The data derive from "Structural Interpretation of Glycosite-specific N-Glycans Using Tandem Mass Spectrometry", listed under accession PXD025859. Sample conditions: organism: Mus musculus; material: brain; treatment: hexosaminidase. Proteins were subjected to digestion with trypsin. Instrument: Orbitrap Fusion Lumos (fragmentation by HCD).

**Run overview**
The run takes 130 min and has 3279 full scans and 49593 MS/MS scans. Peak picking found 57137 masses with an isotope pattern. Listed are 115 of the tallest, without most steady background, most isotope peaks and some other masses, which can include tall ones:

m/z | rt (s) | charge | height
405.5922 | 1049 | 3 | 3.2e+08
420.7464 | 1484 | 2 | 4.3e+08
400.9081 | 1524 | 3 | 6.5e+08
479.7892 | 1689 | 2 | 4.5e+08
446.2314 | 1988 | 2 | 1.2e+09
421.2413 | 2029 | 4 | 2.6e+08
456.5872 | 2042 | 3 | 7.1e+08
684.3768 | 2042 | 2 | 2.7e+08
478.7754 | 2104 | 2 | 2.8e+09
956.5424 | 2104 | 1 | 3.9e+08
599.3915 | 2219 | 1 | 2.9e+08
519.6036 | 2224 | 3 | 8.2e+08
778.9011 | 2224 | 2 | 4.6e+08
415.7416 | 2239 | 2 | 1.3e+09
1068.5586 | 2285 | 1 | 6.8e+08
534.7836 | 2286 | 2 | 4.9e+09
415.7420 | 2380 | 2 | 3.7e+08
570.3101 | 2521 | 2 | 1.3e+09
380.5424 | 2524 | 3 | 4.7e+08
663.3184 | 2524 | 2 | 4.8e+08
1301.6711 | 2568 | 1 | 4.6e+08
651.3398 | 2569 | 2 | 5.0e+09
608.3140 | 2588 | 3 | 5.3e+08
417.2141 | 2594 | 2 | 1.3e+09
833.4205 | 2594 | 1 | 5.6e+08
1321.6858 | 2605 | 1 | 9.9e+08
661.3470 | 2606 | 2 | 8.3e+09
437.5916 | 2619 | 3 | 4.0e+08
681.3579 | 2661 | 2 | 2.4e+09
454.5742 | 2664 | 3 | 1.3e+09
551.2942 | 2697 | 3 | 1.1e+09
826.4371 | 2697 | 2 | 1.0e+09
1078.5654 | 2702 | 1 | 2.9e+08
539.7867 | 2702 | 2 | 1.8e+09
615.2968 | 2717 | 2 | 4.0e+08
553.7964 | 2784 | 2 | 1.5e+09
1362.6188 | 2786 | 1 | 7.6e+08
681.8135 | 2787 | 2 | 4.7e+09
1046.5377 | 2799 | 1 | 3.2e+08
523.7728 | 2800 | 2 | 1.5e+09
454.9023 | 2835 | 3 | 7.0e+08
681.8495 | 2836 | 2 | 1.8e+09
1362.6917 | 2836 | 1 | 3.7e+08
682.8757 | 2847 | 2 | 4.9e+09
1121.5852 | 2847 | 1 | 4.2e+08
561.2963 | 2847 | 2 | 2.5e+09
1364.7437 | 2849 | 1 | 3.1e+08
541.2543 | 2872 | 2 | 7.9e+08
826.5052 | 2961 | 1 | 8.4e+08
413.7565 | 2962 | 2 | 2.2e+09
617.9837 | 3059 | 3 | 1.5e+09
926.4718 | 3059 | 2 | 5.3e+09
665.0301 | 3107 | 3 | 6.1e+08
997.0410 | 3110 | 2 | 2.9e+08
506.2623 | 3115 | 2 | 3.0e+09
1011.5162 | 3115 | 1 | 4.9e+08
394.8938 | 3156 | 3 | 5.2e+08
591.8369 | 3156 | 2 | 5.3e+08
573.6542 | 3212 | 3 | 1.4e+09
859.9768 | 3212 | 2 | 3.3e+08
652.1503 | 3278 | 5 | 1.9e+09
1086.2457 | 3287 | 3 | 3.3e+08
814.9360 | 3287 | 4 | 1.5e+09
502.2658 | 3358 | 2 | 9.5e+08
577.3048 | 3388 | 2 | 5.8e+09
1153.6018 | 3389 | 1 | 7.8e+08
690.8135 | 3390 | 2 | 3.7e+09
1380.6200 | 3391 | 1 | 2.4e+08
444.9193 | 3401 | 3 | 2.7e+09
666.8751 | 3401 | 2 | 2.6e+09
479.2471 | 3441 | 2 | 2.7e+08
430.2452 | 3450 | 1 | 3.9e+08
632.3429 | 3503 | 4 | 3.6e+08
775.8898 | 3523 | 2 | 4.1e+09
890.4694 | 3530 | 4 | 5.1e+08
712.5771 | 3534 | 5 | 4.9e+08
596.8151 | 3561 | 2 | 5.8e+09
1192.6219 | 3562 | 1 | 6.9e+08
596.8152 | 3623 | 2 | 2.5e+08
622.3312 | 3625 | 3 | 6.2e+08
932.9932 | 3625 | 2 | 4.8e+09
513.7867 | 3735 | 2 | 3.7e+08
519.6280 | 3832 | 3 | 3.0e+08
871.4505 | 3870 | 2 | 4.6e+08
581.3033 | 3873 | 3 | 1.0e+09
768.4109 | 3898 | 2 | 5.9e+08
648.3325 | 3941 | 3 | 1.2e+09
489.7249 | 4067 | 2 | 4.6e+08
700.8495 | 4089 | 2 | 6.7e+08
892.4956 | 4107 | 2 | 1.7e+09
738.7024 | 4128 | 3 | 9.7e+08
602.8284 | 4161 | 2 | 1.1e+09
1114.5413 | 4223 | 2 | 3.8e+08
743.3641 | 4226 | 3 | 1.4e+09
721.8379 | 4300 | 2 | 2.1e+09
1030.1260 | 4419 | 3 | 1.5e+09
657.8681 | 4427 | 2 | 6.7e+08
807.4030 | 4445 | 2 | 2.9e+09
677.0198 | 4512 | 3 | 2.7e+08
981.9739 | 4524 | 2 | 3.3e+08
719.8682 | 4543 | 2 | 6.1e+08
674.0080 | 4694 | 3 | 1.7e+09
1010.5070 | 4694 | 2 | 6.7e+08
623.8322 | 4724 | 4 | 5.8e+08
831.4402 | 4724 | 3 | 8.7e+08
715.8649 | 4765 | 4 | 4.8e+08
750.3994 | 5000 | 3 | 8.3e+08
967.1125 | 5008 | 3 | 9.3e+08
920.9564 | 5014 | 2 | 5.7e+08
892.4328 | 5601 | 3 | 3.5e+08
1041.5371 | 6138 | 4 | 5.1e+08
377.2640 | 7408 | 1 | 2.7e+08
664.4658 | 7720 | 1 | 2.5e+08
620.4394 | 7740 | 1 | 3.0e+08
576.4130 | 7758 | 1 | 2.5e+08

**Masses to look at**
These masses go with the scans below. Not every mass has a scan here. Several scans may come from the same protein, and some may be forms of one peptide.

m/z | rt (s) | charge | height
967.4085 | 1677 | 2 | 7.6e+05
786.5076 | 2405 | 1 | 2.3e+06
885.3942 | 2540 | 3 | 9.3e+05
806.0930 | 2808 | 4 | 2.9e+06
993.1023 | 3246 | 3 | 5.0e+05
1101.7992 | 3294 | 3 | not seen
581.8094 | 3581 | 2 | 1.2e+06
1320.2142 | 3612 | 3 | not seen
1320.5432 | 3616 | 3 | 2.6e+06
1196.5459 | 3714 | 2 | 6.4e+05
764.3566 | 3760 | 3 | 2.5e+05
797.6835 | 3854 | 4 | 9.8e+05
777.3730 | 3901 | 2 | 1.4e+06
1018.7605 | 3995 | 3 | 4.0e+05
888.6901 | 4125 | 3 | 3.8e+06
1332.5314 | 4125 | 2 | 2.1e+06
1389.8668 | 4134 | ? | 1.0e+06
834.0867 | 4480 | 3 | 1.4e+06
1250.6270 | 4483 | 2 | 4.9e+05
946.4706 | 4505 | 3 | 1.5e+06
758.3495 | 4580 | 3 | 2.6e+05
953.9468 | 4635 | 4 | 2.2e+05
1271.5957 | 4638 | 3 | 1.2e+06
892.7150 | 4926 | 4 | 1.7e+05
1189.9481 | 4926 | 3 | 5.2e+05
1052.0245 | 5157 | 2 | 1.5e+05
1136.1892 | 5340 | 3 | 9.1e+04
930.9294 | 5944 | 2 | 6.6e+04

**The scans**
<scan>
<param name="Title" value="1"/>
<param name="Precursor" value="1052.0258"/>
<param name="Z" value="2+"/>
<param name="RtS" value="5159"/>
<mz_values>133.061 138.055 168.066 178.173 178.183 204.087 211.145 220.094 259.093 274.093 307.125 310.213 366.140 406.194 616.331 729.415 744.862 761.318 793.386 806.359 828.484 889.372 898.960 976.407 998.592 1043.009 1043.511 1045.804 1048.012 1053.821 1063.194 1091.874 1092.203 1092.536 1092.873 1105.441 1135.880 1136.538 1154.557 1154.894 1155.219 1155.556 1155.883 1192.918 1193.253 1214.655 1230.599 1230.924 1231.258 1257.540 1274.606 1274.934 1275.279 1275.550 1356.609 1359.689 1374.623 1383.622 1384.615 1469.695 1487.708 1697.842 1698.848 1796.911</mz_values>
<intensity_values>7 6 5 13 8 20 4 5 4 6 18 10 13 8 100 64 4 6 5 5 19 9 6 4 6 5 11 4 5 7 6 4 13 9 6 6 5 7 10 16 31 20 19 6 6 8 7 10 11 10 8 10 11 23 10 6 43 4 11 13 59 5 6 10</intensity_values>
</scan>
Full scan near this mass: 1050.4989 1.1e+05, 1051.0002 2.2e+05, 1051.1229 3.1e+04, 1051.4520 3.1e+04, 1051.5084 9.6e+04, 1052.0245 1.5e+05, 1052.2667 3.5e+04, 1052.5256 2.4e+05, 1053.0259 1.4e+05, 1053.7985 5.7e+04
Proposed sequence: VEC(+57.02)VGSEGASEGIVLPLVSSN
Reliability: 99%
Annotated peaks:
mz,ion
616.331,y6
729.415,y7
1487.708,b15
1374.623,b14
1275.550,b13
828.484,y8
307.125,y3
1469.695,b15-H2O
1043.511,p-NH3(2+)
310.213,internal VLP
1796.911,b18
1356.609,b14-H2O
1257.540,b13-H2O
889.372,b9
406.194,y4
1214.655,y12
133.061,y1
1698.848,b17 iso1
1105.441,b11
761.318,b7
998.592,y10
1697.842,b17
220.094,y2
1043.009,p-H2O(2+)
976.407,b10
211.145,internal LP

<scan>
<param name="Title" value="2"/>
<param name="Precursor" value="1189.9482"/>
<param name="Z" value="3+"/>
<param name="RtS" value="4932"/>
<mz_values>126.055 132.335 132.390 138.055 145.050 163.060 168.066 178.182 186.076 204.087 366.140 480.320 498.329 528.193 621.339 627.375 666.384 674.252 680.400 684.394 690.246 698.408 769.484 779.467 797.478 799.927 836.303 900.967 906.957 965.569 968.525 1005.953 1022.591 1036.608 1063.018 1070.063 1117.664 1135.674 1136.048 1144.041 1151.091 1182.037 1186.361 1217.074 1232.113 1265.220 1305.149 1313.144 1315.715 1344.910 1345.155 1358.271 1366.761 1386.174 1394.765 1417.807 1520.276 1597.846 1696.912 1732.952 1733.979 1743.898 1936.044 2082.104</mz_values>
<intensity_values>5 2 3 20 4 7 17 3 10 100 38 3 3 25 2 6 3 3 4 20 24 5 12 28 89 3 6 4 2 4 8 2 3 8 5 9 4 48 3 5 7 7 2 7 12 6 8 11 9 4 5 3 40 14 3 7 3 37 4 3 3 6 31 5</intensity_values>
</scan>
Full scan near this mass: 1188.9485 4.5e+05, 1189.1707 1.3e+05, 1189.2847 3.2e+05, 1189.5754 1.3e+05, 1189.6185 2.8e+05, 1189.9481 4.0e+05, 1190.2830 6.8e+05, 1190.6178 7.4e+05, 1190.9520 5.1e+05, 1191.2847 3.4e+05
Proposed sequence: ALVTLEGIPAAVPGQPAELQLNVTK plus an N-glycan near 1038 Da; its composition is open
Reliability: 90%
Annotated peaks:
mz,ion
204.087,oxonium HexNAc
797.478,b8
1135.674,b12
1366.761,Y1(2+)
366.140,oxonium HexHexNAc
779.467,b8-H2O
528.193,oxonium Hex2HexNAc
684.394,b7
138.055,oxonium HexNAc fragment
168.066,oxonium HexNAc-2H2O
769.484,a8
186.076,oxonium HexNAc-H2O
1036.608,b11
1417.807,b15
1265.220,Y0(2+)
627.375,b6
965.569,b10
1117.664,b12-H2O
666.384,b7-H2O
1394.765,y13
498.329,b5
480.320,b5-H2O
1732.952,y17

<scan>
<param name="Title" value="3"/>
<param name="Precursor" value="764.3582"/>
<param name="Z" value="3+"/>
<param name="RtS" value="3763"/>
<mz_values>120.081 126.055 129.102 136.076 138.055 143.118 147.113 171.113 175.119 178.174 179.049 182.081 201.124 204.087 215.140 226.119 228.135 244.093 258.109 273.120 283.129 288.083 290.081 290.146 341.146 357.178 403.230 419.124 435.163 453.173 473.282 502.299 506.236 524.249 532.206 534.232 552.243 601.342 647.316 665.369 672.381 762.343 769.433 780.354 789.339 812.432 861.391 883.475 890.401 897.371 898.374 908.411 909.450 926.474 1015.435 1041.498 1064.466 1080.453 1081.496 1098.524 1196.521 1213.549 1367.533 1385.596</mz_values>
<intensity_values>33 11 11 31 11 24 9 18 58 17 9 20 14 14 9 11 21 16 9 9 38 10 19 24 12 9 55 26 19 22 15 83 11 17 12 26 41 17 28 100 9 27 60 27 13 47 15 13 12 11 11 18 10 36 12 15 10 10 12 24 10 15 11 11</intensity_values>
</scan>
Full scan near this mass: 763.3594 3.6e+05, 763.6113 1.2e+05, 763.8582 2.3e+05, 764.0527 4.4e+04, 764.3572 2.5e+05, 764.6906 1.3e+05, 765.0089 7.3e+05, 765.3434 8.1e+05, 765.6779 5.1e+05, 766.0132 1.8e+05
Proposed sequence: C(+57.02)Q(+0.98)EILSVDC(+57.02)STNNPAQANLR
Reliability: 99%
Annotated peaks:
mz,ion
769.433,y7
175.119,y1
419.124,b3
290.081,b2
601.342,y5
473.282,y4
883.475,y8
532.206,b4
672.381,y6

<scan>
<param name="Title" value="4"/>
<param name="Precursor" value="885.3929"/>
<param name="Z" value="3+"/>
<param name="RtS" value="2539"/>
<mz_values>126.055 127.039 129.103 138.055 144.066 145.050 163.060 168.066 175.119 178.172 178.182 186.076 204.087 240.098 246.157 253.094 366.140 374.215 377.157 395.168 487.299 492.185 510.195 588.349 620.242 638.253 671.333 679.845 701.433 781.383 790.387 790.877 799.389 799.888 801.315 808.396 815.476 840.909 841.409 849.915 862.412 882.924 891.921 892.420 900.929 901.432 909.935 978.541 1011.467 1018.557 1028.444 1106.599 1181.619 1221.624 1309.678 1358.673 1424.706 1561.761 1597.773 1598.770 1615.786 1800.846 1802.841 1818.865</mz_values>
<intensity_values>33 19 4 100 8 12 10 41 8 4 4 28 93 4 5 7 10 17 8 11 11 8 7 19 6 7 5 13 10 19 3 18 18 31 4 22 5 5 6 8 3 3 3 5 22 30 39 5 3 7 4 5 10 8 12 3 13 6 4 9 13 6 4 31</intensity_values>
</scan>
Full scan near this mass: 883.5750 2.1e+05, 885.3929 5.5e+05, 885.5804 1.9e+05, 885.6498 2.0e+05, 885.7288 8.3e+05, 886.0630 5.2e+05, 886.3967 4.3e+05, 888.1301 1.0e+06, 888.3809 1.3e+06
Proposed sequence: EQHDQYN(+1038.38)LTIQAR
Reliability: 90%
Annotated peaks:
mz,ion
138.055,oxonium HexNAc fragment
204.087,oxonium HexNAc
168.066,oxonium HexNAc-2H2O
909.935,Y1(2+)
1818.865,Y1
186.076,oxonium HexNAc-H2O
808.396,Y0(2+)
588.349,y5
374.215,y3
679.845,y11(2+)
1615.786,Y0
395.168,b3
487.299,y4
366.140,oxonium HexHexNAc
701.433,y6
377.157,b3-H2O
492.185,b4-H2O
1221.624,y10
144.066,oxonium HexNAc fragment
175.119,y1
510.195,b4
253.094,internal HD
638.253,b5
620.242,b5-H2O
246.157,y2
671.333,y11-NH3(2+)
815.476,y7
978.541,y8
1106.599,y9
801.315,b6
1028.444,b8
240.098,b2-H2O
1358.673,y11
1011.467,Y2(2+)

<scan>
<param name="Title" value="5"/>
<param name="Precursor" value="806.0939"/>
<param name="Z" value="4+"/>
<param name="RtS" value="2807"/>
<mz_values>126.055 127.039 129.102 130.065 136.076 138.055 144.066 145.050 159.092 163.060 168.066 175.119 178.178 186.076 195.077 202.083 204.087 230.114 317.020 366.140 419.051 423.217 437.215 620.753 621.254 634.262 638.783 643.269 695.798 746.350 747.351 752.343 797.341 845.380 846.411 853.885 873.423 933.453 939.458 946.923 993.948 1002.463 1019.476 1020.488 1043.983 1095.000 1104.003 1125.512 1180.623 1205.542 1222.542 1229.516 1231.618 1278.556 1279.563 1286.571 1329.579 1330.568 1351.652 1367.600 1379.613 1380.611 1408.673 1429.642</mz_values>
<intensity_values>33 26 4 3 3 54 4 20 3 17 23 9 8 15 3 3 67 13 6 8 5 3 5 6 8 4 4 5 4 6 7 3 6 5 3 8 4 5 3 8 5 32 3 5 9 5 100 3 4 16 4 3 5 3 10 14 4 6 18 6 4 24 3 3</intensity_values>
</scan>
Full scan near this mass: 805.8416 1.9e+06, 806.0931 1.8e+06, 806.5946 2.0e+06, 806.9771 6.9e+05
Proposed sequence: GGSLWLN(+1216.42)C(+57.02)STNC(+57.02)PRPER via the M+1 peak
Reliability: 90%
Annotated peaks:
mz,ion
1104.003,Y1(2+)
204.087,oxonium HexNAc
138.055,oxonium HexNAc fragment
1002.463,Y0(2+)
168.066,oxonium HexNAc-2H2O
1205.542,Y2(2+)
186.076,oxonium HexNAc-H2O
1286.571,Y3(2+)
175.119,y1
366.140,oxonium HexHexNAc
1367.600,Y4(2+)
845.380,y13(2+)
144.066,oxonium HexNAc fragment
638.783,y10(2+)
695.798,y11(2+)
752.343,y12(2+)
159.092,immonium W
202.083,b3

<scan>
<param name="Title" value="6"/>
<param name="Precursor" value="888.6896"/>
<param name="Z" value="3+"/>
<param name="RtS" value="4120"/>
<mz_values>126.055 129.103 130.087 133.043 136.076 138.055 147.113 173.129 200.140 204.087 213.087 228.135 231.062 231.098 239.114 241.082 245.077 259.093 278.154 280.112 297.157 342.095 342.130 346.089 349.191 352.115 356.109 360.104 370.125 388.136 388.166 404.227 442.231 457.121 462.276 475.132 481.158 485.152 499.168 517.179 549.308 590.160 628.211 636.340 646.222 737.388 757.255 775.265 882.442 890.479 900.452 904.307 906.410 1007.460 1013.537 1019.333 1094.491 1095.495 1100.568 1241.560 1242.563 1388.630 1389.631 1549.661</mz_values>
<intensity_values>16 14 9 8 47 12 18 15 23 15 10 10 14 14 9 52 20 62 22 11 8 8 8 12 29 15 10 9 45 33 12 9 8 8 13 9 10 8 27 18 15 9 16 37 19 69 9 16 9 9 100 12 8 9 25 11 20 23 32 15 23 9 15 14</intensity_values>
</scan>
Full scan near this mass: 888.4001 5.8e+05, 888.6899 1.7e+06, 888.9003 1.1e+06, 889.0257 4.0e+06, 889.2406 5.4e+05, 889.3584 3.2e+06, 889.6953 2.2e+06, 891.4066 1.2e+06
Proposed sequence: EEEEEEEDEDDDASLYTSSLAMK
Reliability: 99%
Annotated peaks:
mz,ion
900.452,y8
737.388,y7
259.093,b2
241.082,b2-H2O
136.076,immonium Y
370.125,b3-H2O
636.340,y6
388.136,b3
1100.568,y10
349.191,y3
499.168,b4-H2O
1013.537,y9
278.154,y2
245.077,internal ED
646.222,b5
517.179,b4
147.113,y1
775.265,b6
628.211,b5-H2O
549.308,y5
129.103,y1-H2O
231.098,a2
231.062,internal DD
462.276,y4
346.089,internal DDD
904.307,b7
1019.333,b8
882.442,y8-H2O
475.132,internal DEDD
360.104,internal DED
757.255,b6-H2O
130.087,y1-NH3
342.095,internal DED-H2O
Probable co-eluting peptide: NIC(+57.02)FFSTNC(+57.02)VEGTAR/2 at m/z 888.40, with b2 228.135, b3 388.166, y4 404.227, y8 906.410, y9 1007.460, y10 1094.491, y11 1241.560, y12 1388.630

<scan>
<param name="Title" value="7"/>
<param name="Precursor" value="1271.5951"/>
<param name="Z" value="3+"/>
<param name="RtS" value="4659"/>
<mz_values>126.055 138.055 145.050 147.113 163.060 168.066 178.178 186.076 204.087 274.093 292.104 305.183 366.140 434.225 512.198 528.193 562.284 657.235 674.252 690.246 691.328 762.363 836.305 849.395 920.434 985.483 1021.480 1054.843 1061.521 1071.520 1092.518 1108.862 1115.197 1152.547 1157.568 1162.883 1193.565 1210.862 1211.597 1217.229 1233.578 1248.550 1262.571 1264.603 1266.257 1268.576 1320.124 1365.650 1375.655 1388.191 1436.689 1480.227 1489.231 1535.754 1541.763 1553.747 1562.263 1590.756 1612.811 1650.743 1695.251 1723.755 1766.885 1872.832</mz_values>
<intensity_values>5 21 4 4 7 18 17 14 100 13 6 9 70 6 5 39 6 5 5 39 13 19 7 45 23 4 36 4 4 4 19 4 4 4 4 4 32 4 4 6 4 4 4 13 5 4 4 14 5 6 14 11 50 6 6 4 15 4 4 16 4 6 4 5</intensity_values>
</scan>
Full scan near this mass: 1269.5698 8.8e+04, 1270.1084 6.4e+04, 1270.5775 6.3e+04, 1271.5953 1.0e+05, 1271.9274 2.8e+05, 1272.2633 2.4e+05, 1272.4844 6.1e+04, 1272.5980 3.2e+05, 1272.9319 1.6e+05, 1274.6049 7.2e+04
Proposed sequence: LNPNVTLDGDSLVATATATASAEQEGTK with an N-glycan of about 1038 Da, composition not settled
Reliability: 90%
Annotated peaks:
mz,ion
204.087,oxonium HexNAc
366.140,oxonium HexHexNAc
1489.231,Y1(2+)
849.395,y8
528.193,oxonium Hex2HexNAc
1021.480,y10
1193.565,y12
920.434,y9
138.055,oxonium HexNAc fragment
762.363,y7
1092.518,y11
168.066,oxonium HexNAc-2H2O
1562.263,Y1+Fuc(2+)
186.076,oxonium HexNAc-H2O
1365.650,y14
1436.689,y15
1264.603,y13
691.328,y6
305.183,y3
562.284,y5
1535.754,y16
434.225,y4
512.198,oxonium HexHexNAcFuc
147.113,y1
1590.756,Y2(2+)

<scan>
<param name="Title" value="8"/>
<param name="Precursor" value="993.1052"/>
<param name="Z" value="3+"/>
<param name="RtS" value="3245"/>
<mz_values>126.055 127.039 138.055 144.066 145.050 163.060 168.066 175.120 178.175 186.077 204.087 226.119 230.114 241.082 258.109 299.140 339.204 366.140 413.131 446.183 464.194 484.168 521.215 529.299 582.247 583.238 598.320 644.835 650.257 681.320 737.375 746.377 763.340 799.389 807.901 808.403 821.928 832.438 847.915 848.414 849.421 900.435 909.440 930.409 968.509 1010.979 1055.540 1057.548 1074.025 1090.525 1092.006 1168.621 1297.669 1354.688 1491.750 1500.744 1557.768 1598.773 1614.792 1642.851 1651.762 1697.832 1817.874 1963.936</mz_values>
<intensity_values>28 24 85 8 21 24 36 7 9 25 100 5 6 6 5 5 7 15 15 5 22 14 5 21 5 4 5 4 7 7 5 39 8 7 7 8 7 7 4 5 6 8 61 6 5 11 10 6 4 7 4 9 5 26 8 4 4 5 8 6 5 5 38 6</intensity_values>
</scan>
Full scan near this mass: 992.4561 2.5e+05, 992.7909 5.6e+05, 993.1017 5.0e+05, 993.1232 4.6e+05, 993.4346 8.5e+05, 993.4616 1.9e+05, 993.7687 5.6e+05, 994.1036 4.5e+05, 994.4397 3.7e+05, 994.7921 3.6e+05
Proposed sequence: YYHGELSYLNVTR plus an N-glycan near 1363 Da; its composition is open
Reliability: 90%
Annotated peaks:
mz,ion
204.087,oxonium HexNAc
138.055,oxonium HexNAc fragment
909.440,Y1(2+)
1817.874,Y1
168.066,oxonium HexNAc-2H2O
186.077,oxonium HexNAc-H2O
464.194,b3
366.140,oxonium HexHexNAc
1010.979,Y2(2+)
808.403,Y0(2+) iso1
763.340,b6
1614.792,Y0
144.066,oxonium HexNAc fragment
175.120,y1
807.901,Y0(2+)
650.257,b5
1963.936,Y1+Fuc
446.183,b3-H2O
521.215,b4
299.140,a2
1092.006,Y3(2+)
644.835,y11(2+)

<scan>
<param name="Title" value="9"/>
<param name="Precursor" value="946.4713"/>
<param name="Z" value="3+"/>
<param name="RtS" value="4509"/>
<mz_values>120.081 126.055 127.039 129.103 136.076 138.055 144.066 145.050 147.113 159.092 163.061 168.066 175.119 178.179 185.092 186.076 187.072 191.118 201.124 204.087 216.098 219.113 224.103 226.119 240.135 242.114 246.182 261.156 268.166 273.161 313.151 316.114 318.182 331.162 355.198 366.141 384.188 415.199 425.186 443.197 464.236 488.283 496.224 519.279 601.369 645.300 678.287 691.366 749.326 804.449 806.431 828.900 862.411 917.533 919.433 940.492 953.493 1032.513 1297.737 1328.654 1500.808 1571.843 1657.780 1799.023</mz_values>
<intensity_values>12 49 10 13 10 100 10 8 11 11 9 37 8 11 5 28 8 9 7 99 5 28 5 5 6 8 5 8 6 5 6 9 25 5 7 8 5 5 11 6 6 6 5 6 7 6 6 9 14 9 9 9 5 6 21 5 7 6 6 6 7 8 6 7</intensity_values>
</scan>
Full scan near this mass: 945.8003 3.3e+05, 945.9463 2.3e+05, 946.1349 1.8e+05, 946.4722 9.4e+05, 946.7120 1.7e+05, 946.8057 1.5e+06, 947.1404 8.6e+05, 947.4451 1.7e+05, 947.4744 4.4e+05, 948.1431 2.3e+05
Proposed sequence: unidentified

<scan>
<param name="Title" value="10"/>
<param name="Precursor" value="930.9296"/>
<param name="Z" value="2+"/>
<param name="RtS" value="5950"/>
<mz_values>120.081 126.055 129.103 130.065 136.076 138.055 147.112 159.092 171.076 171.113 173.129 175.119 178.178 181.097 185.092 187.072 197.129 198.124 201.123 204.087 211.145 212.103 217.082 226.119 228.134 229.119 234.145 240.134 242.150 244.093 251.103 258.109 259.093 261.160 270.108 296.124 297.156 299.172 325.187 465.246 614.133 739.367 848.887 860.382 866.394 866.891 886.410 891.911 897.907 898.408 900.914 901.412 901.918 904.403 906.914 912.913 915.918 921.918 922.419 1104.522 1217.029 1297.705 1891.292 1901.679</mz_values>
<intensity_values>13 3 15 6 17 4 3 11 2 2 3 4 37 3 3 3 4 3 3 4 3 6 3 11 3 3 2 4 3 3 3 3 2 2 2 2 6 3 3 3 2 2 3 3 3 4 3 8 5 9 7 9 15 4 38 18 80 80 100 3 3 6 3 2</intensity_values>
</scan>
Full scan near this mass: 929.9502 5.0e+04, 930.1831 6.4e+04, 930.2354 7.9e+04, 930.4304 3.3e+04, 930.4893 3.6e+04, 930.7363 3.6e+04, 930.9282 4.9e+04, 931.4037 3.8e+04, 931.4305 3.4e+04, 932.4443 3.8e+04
Proposed sequence: unknown

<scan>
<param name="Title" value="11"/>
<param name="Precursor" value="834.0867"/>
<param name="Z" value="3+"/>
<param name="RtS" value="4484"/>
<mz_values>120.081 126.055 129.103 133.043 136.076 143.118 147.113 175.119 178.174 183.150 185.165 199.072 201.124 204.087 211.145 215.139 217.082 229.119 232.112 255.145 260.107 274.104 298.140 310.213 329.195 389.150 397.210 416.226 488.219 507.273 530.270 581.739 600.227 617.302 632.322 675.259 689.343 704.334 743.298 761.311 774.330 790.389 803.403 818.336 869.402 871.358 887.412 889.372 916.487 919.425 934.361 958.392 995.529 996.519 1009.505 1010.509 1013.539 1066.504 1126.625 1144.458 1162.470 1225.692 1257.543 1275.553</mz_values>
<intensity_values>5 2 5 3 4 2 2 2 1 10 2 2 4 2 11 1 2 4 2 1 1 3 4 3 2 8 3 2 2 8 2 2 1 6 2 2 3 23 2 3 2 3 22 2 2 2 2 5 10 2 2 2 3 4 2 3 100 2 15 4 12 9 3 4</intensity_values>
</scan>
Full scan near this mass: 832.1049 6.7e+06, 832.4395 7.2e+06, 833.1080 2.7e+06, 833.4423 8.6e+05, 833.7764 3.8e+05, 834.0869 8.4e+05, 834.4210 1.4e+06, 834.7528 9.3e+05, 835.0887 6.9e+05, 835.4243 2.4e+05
Compared with scan 1, the neutral mass is about 397.20 Da heavier. Recurring here: that scan's b7, b9 and b13. Moved by the same mass: scan 1's y1 to 530.270 (y5 here), y2 to 617.302 (y6 here), y3 to 704.334 (y7 here), y4 to 803.403 (y8 here), y6 to 1013.539 (y10 here).
Proposed sequence: VEC(+57.02)VGSEGASEGIVLPLVSSNSGPR
Reliability: 99%
Annotated peaks:
mz,ion
1013.539,y10
704.334,y7
803.403,y8
1126.625,y11
1162.470,b12
211.145,internal LP
183.150,internal LP-CO
916.487,y9
1225.692,y12
507.273,y10(2+)
389.150,b3
617.302,y6
889.372,b9
996.519,y10-NH3
1144.458,b12-H2O
229.119,b2
1275.553,b13
201.124,a2
995.529,y10-H2O
133.043,immonium C(cam)
274.104,internal GSE
310.213,internal VLP
1257.543,b13-H2O
761.311,b7
488.219,b4
530.270,y5
175.119,y1
199.072,internal SE-H2O
871.358,b9-H2O
232.112,internal C(+57.02)V-CO
217.082,internal SE
329.195,y3
416.226,y4
958.392,b10-H2O
743.298,b7-H2O
818.336,b8
255.145,y2-NH3
260.107,internal C(+57.02)V

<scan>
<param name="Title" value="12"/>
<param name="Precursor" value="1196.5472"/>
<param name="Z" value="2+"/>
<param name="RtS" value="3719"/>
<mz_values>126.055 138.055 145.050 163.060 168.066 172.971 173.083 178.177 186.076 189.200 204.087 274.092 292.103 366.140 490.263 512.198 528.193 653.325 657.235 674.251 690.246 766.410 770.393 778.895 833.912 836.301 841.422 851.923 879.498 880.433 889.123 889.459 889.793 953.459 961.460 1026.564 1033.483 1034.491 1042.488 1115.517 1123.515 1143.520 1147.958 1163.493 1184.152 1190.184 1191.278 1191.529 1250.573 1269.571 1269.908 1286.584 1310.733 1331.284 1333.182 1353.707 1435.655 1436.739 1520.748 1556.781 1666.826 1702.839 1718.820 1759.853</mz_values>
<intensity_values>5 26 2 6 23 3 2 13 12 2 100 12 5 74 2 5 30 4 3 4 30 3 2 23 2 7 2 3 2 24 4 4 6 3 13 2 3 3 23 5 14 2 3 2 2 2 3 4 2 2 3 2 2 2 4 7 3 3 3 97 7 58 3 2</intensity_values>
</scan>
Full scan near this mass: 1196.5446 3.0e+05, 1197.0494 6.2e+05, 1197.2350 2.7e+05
Proposed sequence: TNTSALLYDSLR with an N-glycan of about 1038 Da, composition not settled
Reliability: 90%
Annotated peaks:
mz,ion
204.087,oxonium HexNAc
1556.781,Y1
366.140,oxonium HexHexNAc
1702.839,Y1+Fuc
528.193,oxonium Hex2HexNAc
138.055,oxonium HexNAc fragment
880.433,Y2(2+)
778.895,Y1(2+)
168.066,oxonium HexNAc-2H2O
1042.488,Y4(2+)
1123.515,Y5(2+)
961.460,b9-H2O
186.076,oxonium HexNAc-H2O
1353.707,Y0
512.198,oxonium HexHexNAcFuc
653.325,y5
953.459,Y2+Fuc(2+)
766.410,y6
851.923,Y1+Fuc(2+)
490.263,y4
1759.853,Y2
879.498,y7

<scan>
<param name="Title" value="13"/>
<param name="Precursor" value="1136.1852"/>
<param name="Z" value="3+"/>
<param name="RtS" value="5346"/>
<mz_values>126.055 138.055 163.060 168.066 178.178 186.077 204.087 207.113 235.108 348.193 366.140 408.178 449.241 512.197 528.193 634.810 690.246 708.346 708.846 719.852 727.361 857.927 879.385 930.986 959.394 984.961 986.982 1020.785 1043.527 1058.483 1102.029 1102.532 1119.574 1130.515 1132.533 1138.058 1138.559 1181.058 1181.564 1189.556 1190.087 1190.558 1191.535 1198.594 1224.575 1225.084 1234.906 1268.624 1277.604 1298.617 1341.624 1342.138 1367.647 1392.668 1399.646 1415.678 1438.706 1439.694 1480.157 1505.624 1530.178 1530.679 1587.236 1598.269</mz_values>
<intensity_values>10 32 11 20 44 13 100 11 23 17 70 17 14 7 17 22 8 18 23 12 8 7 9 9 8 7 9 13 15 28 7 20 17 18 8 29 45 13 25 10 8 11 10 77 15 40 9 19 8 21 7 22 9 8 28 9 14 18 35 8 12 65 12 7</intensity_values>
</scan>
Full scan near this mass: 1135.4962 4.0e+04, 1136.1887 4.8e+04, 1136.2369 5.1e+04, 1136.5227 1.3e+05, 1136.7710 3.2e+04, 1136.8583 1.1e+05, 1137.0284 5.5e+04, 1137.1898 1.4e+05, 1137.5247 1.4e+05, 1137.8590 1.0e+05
Proposed sequence: AYITC(+57.02)DSFSSATESTAAN(+0.98)IFPVLEDHTSENK
Reliability: 80%
Annotated peaks:
mz,ion
1138.559,y21(2+) iso1
1225.084,y23(2+)
1138.058,y21(2+)
1399.646,y26(2+)
1181.564,y22(2+)
235.108,b2
708.846,y12(2+) iso1
1342.138,y25(2+)
634.810,y11(2+)
1298.617,y24(2+)
1102.532,y20(2+)
1268.624,y11
708.346,y12(2+)
1130.515,p-NH3(3+)
348.193,b3
449.241,b4
1530.178,y28(2+)
207.113,a2
1415.678,y12
959.394,y8
857.927,y15(2+)

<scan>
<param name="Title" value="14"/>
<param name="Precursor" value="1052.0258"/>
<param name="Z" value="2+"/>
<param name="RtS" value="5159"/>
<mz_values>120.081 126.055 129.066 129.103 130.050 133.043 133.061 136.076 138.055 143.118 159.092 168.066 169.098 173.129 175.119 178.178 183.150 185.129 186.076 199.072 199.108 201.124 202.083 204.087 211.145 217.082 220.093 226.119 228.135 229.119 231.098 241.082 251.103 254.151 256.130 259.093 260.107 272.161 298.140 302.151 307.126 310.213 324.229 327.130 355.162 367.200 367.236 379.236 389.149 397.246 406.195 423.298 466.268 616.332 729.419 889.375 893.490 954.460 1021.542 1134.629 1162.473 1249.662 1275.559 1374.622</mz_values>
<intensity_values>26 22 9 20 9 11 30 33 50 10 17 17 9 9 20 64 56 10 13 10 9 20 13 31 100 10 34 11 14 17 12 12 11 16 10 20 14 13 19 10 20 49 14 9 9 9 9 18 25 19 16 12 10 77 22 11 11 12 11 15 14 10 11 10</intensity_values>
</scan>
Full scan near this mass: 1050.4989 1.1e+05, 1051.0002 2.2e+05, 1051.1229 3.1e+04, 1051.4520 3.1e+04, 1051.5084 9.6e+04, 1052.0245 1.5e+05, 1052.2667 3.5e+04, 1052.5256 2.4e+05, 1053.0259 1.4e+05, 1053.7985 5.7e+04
Same precursor as scan 1 and at about the same time. The peaks in common include that scan's b13, b14, y1, y2, y3, y4, y6 and y7.
Proposed sequence: VEC(+57.02)VGSEGASEGIVLPLVSSN
Reliability: 99%
Annotated peaks:
mz,ion
616.332,y6
310.213,internal VLP
220.093,y2
133.061,y1
389.149,b3
729.419,y7
201.124,a2
307.126,y3
397.246,internal PLVS
229.119,b2
406.195,y4
1162.473,b12
324.229,internal LPL
202.083,y2-H2O
423.298,internal IVLP
133.043,immonium C(cam)
889.375,b9
1275.559,b13
1374.622,b14

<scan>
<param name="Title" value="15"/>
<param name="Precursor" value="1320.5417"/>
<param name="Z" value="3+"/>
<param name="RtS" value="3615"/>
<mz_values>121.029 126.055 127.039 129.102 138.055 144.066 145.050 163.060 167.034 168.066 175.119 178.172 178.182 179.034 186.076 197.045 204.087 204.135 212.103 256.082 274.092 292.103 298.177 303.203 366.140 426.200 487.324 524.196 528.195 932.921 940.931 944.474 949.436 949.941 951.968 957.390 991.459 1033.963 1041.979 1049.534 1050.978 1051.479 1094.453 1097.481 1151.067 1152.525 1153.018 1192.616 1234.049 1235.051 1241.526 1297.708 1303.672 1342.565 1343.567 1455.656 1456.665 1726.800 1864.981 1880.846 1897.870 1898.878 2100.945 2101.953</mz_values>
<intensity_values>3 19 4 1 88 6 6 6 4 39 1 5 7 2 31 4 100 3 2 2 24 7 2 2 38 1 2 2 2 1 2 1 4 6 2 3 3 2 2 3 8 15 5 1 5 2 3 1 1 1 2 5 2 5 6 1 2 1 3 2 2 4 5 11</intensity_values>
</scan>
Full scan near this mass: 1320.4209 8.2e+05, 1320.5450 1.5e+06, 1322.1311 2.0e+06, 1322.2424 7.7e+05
Proposed sequence: GN(+2059.73)GTLITFHSAFQC(+57.02)C(+57.02)GK via the M+2 peak
Reliability: 90%
Annotated peaks:
mz,ion
204.087,oxonium HexNAc
138.055,oxonium HexNAc fragment
168.066,oxonium HexNAc-2H2O
366.140,oxonium HexHexNAc
186.076,oxonium HexNAc-H2O
274.092,oxonium NeuAc-H2O
1051.479,Y1(2+) iso1
2101.953,Y1 iso1
1050.978,Y1(2+)
292.103,oxonium NeuAc
144.066,oxonium HexNAc fragment
949.941,Y0(2+) iso1
1343.567,y11 iso1
1342.565,y11
2100.945,Y1
1094.453,y9
1898.878,Y0 iso1
949.436,Y0(2+)
957.390,y8
1153.018,Y2(2+) iso1
204.135,y2
1897.870,Y0
528.195,oxonium Hex2HexNAc
1241.526,y10
1456.665,y12 iso1
1152.525,Y2(2+)
524.196,y4
1455.656,y12
129.102,y1-H2O
426.200,b5-NH3
1726.800,y15

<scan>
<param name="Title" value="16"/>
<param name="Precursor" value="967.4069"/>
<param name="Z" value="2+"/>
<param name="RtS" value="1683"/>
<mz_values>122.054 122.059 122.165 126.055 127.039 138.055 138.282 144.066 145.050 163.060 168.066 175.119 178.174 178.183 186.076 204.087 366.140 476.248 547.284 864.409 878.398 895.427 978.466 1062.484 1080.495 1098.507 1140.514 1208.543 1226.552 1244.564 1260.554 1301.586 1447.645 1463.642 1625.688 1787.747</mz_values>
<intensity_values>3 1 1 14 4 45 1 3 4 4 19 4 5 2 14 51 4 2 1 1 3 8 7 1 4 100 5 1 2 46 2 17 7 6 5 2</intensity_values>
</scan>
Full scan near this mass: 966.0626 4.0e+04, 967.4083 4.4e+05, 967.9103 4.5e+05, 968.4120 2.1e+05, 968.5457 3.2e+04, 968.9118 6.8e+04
Proposed sequence: SFN(+1038.38)ATAER
Reliability: 90%
Annotated peaks:
mz,ion
1098.507,Y1
204.087,oxonium HexNAc
1244.564,Y1+Fuc
138.055,oxonium HexNAc fragment
168.066,oxonium HexNAc-2H2O
1301.586,Y2
186.076,oxonium HexNAc-H2O
895.427,Y0
1447.645,Y2+Fuc
1463.642,Y3
1625.688,Y4
175.119,y1
366.140,oxonium HexHexNAc
144.066,oxonium HexNAc fragment
1787.747,Y5
476.248,y4
547.284,y5

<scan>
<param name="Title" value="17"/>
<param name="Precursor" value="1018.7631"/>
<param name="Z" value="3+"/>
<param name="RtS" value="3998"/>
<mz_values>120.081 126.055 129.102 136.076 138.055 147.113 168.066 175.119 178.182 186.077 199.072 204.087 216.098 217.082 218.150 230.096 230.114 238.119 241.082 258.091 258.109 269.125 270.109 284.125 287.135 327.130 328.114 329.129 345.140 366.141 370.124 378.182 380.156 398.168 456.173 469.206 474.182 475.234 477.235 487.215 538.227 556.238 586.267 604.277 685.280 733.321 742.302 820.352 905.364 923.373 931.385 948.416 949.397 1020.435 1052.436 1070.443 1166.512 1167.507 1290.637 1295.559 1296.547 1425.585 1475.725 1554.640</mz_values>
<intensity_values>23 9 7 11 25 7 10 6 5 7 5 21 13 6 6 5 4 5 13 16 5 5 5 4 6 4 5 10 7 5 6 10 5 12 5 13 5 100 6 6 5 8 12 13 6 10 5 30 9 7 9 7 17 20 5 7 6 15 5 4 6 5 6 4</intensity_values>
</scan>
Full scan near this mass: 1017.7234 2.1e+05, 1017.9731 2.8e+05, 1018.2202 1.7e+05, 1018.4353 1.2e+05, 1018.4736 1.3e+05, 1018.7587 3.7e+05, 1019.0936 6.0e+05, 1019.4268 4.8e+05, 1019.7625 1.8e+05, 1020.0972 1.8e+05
Proposed sequence: EGTQASEGYFSQSQEEEFAQ(+0.98)SEEPC(+57.02)AK
Reliability: 98%
Annotated peaks:
mz,ion
475.234,y4
820.352,y7
120.081,immonium F
1020.435,y9
949.397,y8
258.091,internal PC(+57.02)
1167.507,y10
604.277,y5
469.206,b5-H2O
216.098,internal SQ
586.267,y5-H2O
398.168,b4-H2O
136.076,immonium Y
733.321,y6
378.182,y3
329.129,internal PC(+57.02)A
931.385,y8-H2O
905.364,b9-H2O
556.238,b6-H2O
923.373,b9
345.140,internal SQE
1070.443,b10
147.113,y1
129.102,y1-H2O
218.150,y2
287.135,internal GTQ
487.215,b5
217.082,internal SE
1296.547,y11
685.280,b7-H2O
269.125,internal GTQ-H2O
742.302,b8-H2O
474.182,internal SQEE
238.119,y4(2+)
1052.436,b10-H2O
230.096,internal PC(+57.02)-CO
270.109,b3-H2O
199.072,internal SE-H2O
258.109,internal QE
1425.585,y12
327.130,internal SQE-H2O
1554.640,y13
230.114,internal TQ

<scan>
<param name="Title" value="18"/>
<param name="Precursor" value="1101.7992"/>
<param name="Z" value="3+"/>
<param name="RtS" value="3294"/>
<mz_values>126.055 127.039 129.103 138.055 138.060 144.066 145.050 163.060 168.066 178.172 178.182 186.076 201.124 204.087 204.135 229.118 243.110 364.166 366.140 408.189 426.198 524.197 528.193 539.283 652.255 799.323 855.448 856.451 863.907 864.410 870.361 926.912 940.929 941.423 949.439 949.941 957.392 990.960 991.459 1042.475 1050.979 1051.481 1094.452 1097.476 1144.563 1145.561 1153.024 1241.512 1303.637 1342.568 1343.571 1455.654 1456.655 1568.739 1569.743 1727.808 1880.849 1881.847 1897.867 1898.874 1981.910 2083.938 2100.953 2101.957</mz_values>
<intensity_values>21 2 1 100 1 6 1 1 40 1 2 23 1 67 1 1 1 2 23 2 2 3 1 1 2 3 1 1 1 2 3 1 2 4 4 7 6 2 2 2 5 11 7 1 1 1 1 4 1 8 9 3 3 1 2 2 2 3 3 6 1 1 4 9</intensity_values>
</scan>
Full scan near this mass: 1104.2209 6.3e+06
Proposed sequence: GNGTLITFHSAFQC(+57.02)C(+57.02)GK plus an N-glycan near 1404 Da; its composition is open, taking the precursor as the M+2 isotope peak
Reliability: 90%
Annotated peaks:
mz,ion
138.055,oxonium HexNAc fragment
204.087,oxonium HexNAc
168.066,oxonium HexNAc-2H2O
186.076,oxonium HexNAc-H2O
366.140,oxonium HexHexNAc
1051.481,Y1(2+) iso1
1343.571,y11 iso1
2101.957,Y1 iso1
1342.568,y11
949.941,Y0(2+) iso1
1094.452,y9
957.392,y8
144.066,oxonium HexNAc fragment
1898.874,Y0 iso1
1050.979,Y1(2+)
2100.953,Y1
949.439,Y0(2+)
1241.512,y10
1897.867,Y0
1456.655,y12 iso1
524.197,y4
799.323,y6
1455.654,y12
870.361,y7
364.166,y3
652.255,y5
864.410,y15(2+) iso1
426.198,b5-NH3
1569.743,y13 iso1
528.193,oxonium Hex2HexNAc
539.283,b6-NH3
1568.739,y13
204.135,y2
863.907,y15(2+)
129.103,y1-H2O

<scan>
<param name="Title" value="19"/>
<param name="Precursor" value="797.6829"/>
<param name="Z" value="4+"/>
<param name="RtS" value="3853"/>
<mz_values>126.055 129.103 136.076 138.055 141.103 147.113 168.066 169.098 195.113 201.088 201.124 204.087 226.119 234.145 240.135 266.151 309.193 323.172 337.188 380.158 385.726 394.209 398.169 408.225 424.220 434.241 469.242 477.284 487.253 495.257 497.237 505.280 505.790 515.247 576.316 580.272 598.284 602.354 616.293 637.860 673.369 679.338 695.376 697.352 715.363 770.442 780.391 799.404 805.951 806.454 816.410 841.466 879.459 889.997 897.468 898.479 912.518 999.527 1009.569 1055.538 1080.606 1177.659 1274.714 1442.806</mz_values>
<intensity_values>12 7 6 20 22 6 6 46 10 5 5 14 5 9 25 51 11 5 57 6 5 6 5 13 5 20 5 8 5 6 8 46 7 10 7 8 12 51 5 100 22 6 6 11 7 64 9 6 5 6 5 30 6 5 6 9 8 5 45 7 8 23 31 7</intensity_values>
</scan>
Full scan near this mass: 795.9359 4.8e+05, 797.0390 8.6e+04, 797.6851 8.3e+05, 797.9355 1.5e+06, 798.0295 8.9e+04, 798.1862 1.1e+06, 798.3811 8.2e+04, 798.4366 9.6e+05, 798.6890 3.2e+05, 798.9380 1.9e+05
Proposed sequence: EAASGVTVTVTGPPAAPAPAPAPPAPAAPAPGTLSK
Reliability: 99%
Annotated peaks:
mz,ion
637.860,y14(2+)
770.442,y8
337.188,internal PPAA
266.151,internal PPA
602.354,y6
505.280,internal PPAAPA
169.098,internal PA
1009.569,y11
1274.714,y14
240.135,internal PAA
1177.659,y13
141.103,internal PA-CO
434.241,internal PPAAP
408.225,internal PAAPA
598.284,b7-H2O
697.352,b8-H2O
515.247,b6
195.113,internal PP
234.145,y2
1080.606,y12
912.518,y10
497.237,b6-H2O
129.103,y1-H2O
715.363,b8
1442.806,y16
1055.538,b12-H2O
147.113,y1
897.468,b10-H2O
806.454,y18(2+) iso1
424.220,internal PAPGT
487.253,a6
323.172,internal GPPA
805.951,y18(2+)
201.124,internal VT
398.169,b5-H2O
616.293,b7
889.997,y20(2+)
816.410,b9
226.119,internal APG
201.088,b2
385.726,y8(2+)

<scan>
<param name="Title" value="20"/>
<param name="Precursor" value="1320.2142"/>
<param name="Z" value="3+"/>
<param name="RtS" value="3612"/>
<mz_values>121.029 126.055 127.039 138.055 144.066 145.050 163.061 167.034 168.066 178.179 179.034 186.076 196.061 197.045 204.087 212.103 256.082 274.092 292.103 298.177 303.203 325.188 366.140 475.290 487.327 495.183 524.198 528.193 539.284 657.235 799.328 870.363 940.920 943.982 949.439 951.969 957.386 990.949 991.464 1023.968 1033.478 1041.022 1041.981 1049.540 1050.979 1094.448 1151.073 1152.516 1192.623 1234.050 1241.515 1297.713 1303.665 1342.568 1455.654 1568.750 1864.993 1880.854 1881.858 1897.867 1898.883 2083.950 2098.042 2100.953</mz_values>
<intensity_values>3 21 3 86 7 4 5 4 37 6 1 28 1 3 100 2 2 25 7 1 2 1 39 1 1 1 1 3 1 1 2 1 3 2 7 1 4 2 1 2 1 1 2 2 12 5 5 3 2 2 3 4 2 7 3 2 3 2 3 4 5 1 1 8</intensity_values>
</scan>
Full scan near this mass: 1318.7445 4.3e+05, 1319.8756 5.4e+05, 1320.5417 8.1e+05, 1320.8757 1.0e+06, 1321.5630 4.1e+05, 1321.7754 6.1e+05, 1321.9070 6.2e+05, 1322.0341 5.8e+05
Proposed sequence: GNGTLITFHSAFQC(+57.02)C(+57.02)GK carrying about 2061 Da of N-glycan of unsettled composition
Reliability: 90%
Annotated peaks:
mz,ion
204.087,oxonium HexNAc
138.055,oxonium HexNAc fragment
366.140,oxonium HexHexNAc
168.066,oxonium HexNAc-2H2O
186.076,oxonium HexNAc-H2O
1050.979,Y1(2+)
2100.953,Y1
1342.568,y11
144.066,oxonium HexNAc fragment
949.439,Y0(2+)
1898.883,Y0 iso1
1094.448,y9
957.386,y8
1897.867,Y0
1152.516,Y2(2+)
528.193,oxonium Hex2HexNAc
1241.515,y10
1455.654,y12
799.328,y6
1568.750,y13
870.363,y7
524.198,y4
475.290,internal LITF
539.284,b6-NH3

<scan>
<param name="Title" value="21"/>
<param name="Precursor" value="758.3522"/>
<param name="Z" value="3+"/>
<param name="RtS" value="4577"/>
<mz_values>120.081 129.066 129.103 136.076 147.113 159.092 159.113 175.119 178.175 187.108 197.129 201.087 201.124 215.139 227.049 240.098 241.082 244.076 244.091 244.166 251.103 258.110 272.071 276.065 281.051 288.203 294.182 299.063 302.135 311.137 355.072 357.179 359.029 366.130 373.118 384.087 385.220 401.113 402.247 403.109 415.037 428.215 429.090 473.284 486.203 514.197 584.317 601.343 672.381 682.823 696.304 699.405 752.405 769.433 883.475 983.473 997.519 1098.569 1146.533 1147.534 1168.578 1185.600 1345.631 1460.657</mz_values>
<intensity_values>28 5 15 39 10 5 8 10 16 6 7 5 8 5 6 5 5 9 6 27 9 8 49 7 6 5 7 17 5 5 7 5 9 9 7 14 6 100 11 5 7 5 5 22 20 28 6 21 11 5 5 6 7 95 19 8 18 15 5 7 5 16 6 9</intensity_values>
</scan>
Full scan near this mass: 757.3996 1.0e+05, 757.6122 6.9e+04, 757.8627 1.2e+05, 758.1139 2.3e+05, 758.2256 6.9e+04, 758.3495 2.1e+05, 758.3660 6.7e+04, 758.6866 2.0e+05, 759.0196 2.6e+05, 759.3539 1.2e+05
Compared with scan 3, this peptide measures about 18.02 Da lighter. Recurring here: that scan's y1, y4, y5, y6, y7 and y8. Moved by the same mass: scan 3's b2 to 272.071, b3 to 401.113, b4 to 514.197.
Proposed sequence: C(+57.02)Q(-17.03)EILSVDC(+57.02)STNNPAQANLR
Reliability: 75%
Annotated peaks:
mz,ion
401.113,b3
769.433,y7
272.071,b2
514.197,b4
473.284,y4
601.343,y5
486.203,a4
883.475,y8
997.519,y9
1185.600,y11
1098.569,y10
384.087,b3-NH3
672.381,y6
402.247,y3
175.119,y1
244.076,a2
1460.657,y13
159.113,internal SV-CO
201.124,internal LS
276.065,internal DC(+57.02)
752.405,y7-NH3
373.118,a3
385.220,y7(2+)
1345.631,y12
187.108,internal SV
584.317,y5-NH3
241.082,internal Q(-17.03)E
302.135,internal SVD
288.203,y2
1168.578,y11-NH3
696.304,b6-H2O

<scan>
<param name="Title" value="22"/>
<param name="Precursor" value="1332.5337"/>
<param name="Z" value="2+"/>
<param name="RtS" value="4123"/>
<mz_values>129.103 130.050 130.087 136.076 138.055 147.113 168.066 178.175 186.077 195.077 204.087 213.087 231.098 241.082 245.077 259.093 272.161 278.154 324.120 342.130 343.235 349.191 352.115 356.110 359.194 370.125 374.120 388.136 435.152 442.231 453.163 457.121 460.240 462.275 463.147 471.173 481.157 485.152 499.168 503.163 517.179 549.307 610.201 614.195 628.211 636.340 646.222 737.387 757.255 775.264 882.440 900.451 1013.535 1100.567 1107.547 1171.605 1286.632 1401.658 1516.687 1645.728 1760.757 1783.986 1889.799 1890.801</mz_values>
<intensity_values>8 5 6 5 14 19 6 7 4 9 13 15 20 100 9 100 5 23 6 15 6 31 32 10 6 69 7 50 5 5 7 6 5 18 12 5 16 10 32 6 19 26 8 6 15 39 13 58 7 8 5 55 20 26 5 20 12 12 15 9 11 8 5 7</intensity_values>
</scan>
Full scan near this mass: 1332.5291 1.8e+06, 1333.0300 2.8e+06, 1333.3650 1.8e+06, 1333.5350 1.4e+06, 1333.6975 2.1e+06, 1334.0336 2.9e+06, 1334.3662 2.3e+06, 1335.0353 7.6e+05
The same neutral mass as scan 6, in a different charge state and at about the same time. The peaks in common include scan 6's y3, y4, y5, y6, y7, y8, y9 and y10.
Proposed sequence: EEEEEEEDEDDDASLYTSSLAMK
Reliability: 99%
Annotated peaks:
mz,ion
241.082,b2-H2O
259.093,b2
370.125,b3-H2O
737.387,y7
900.451,y8
388.136,b3
636.340,y6
499.168,b4-H2O
349.191,y3
1100.567,y10
549.307,y5
278.154,y2
231.098,a2
1013.535,y9
1171.605,y11
517.179,b4
147.113,y1
462.275,y4
628.211,b5-H2O
1516.687,y14
646.222,b5
1286.632,y12
1401.658,y13
1760.757,y16
356.110,internal EED-H2O
245.077,internal ED
1645.728,y15
129.103,y1-H2O
775.264,b6
1890.801,y17 iso1
374.120,internal EED
757.255,b6-H2O
359.194,internal SSLA
130.087,y1-NH3
503.163,internal EEED
272.161,internal ASL
1889.799,y17
136.076,immonium Y
882.440,y8-H2O

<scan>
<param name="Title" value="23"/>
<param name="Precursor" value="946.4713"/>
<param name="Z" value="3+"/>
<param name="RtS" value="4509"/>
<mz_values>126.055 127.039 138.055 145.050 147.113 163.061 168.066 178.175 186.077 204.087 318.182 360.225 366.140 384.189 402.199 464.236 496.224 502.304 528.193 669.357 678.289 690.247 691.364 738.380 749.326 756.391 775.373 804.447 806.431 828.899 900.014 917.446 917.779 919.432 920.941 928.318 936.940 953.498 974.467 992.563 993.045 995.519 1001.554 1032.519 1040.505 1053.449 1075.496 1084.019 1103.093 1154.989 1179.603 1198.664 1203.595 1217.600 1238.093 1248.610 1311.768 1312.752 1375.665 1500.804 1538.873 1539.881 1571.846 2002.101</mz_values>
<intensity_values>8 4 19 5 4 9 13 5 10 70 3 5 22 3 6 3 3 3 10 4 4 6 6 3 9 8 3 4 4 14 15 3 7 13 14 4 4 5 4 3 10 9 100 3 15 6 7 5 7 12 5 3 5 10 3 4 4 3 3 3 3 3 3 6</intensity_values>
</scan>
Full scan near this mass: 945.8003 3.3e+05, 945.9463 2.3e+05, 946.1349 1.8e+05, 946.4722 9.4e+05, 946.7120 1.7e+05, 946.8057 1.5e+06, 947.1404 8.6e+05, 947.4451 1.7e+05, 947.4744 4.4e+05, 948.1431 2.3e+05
Proposed sequence: FAVLANNNLQILNINK with an N-glycan of about 1038 Da, composition not settled
Reliability: 90%
Annotated peaks:
mz,ion
1001.554,Y1(2+)
204.087,oxonium HexNAc
366.140,oxonium HexHexNAc
138.055,oxonium HexNAc fragment
900.014,Y0(2+)
168.066,oxonium HexNAc-2H2O
528.193,oxonium Hex2HexNAc
186.077,oxonium HexNAc-H2O
1103.093,Y2(2+)
2002.101,Y1
147.113,y1
1198.664,b11
1539.881,b14 iso1
318.182,b3
502.304,b5
1538.873,b14

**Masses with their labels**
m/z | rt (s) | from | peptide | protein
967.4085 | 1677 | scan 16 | SFN(+1038.38)ATAER | Ncam2
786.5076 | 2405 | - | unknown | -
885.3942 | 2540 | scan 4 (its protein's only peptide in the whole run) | EQHDQYN(+1038.38)LTIQAR | Pcdh19 (rests on one peptide)
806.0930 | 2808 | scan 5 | GGSLWLN(+1216.42)C(+57.02)STNC(+57.02)PRPER via the M+1 peak | Icam5
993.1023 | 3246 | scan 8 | YYHGELSYLNVTR with an N-glycan of about 1363 Da, composition not settled | Ctsd
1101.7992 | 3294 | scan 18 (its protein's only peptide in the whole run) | GNGTLITFHSAFQC(+57.02)C(+57.02)GK carrying about 1404 Da of N-glycan of unsettled composition, taking the precursor as the M+2 isotope peak | Tspan2 (rests on one peptide)
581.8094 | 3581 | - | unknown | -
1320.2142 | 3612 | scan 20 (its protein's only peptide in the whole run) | GNGTLITFHSAFQC(+57.02)C(+57.02)GK plus an N-glycan near 2061 Da; its composition is open | Tspan2 (rests on one peptide)
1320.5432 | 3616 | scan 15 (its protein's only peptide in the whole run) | GN(+2059.73)GTLITFHSAFQC(+57.02)C(+57.02)GK via the M+2 peak | Tspan2 (rests on one peptide)
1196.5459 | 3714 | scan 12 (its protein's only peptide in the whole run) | TNTSALLYDSLR carrying about 1038 Da of N-glycan of unsettled composition | Sez6l (rests on one peptide)
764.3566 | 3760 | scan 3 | C(+57.02)Q(+0.98)EILSVDC(+57.02)STNNPAQANLR | Clu
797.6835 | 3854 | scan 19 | EAASGVTVTVTGPPAAPAPAPAPPAPAAPAPGTLSK | Cacng8
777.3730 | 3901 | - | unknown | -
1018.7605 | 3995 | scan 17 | EGTQASEGYFSQSQEEEFAQ(+0.98)SEEPC(+57.02)AK | Dbn1
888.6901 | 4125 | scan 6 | EEEEEEEDEDDDASLYTSSLAMK | Phactr1
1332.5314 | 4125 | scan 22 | EEEEEEEDEDDDASLYTSSLAMK | Phactr1
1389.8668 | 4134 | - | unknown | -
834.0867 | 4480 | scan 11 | VEC(+57.02)VGSEGASEGIVLPLVSSNSGPR | Icam5
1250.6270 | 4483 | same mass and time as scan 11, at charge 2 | VEC(+57.02)VGSEGASEGIVLPLVSSNSGPR | Icam5
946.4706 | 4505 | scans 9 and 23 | FAVLANNNLQILNINK, glycosylated (about 1038 Da of glycan, composition uncertain) | Ncam2
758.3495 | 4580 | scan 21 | C(+57.02)Q(-17.03)EILSVDC(+57.02)STNNPAQANLR (uncertain) | Clu, if the peptide is right
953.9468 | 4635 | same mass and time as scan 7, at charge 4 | LNPNVTLDGDSLVATATATASAEQEGTK plus an N-glycan near 1038 Da; its composition is open | Icam5
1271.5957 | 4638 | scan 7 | LNPNVTLDGDSLVATATATASAEQEGTK, glycosylated (about 1038 Da of glycan, composition uncertain) | Icam5
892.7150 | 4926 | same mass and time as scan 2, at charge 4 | ALVTLEGIPAAVPGQPAELQLNVTK, glycosylated (about 1038 Da of glycan, composition uncertain) | Icam5
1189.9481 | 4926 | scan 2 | ALVTLEGIPAAVPGQPAELQLNVTK with an N-glycan of about 1038 Da, composition not settled | Icam5
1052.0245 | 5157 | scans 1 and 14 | VEC(+57.02)VGSEGASEGIVLPLVSSN | Icam5
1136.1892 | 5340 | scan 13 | AYITC(+57.02)DSFSSATESTAAN(+0.98)IFPVLEDHTSENK (uncertain) | Rtn4, if the peptide is right
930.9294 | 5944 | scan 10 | unknown | -

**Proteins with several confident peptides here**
- Scans 1, 2, 5, 7, 11 and 14: 5 peptides of Intercellular adhesion molecule 5 (Icam5, Q60625). These scans cover residues 48-64, 271-298, 350-374 and 605-629 of its 917 residues.
- Scans 16 and 23: 2 peptides of Neural cell adhesion molecule 2 (Ncam2, O35136). These scans cover residues 163-178 and 217-224 of its 837 residues.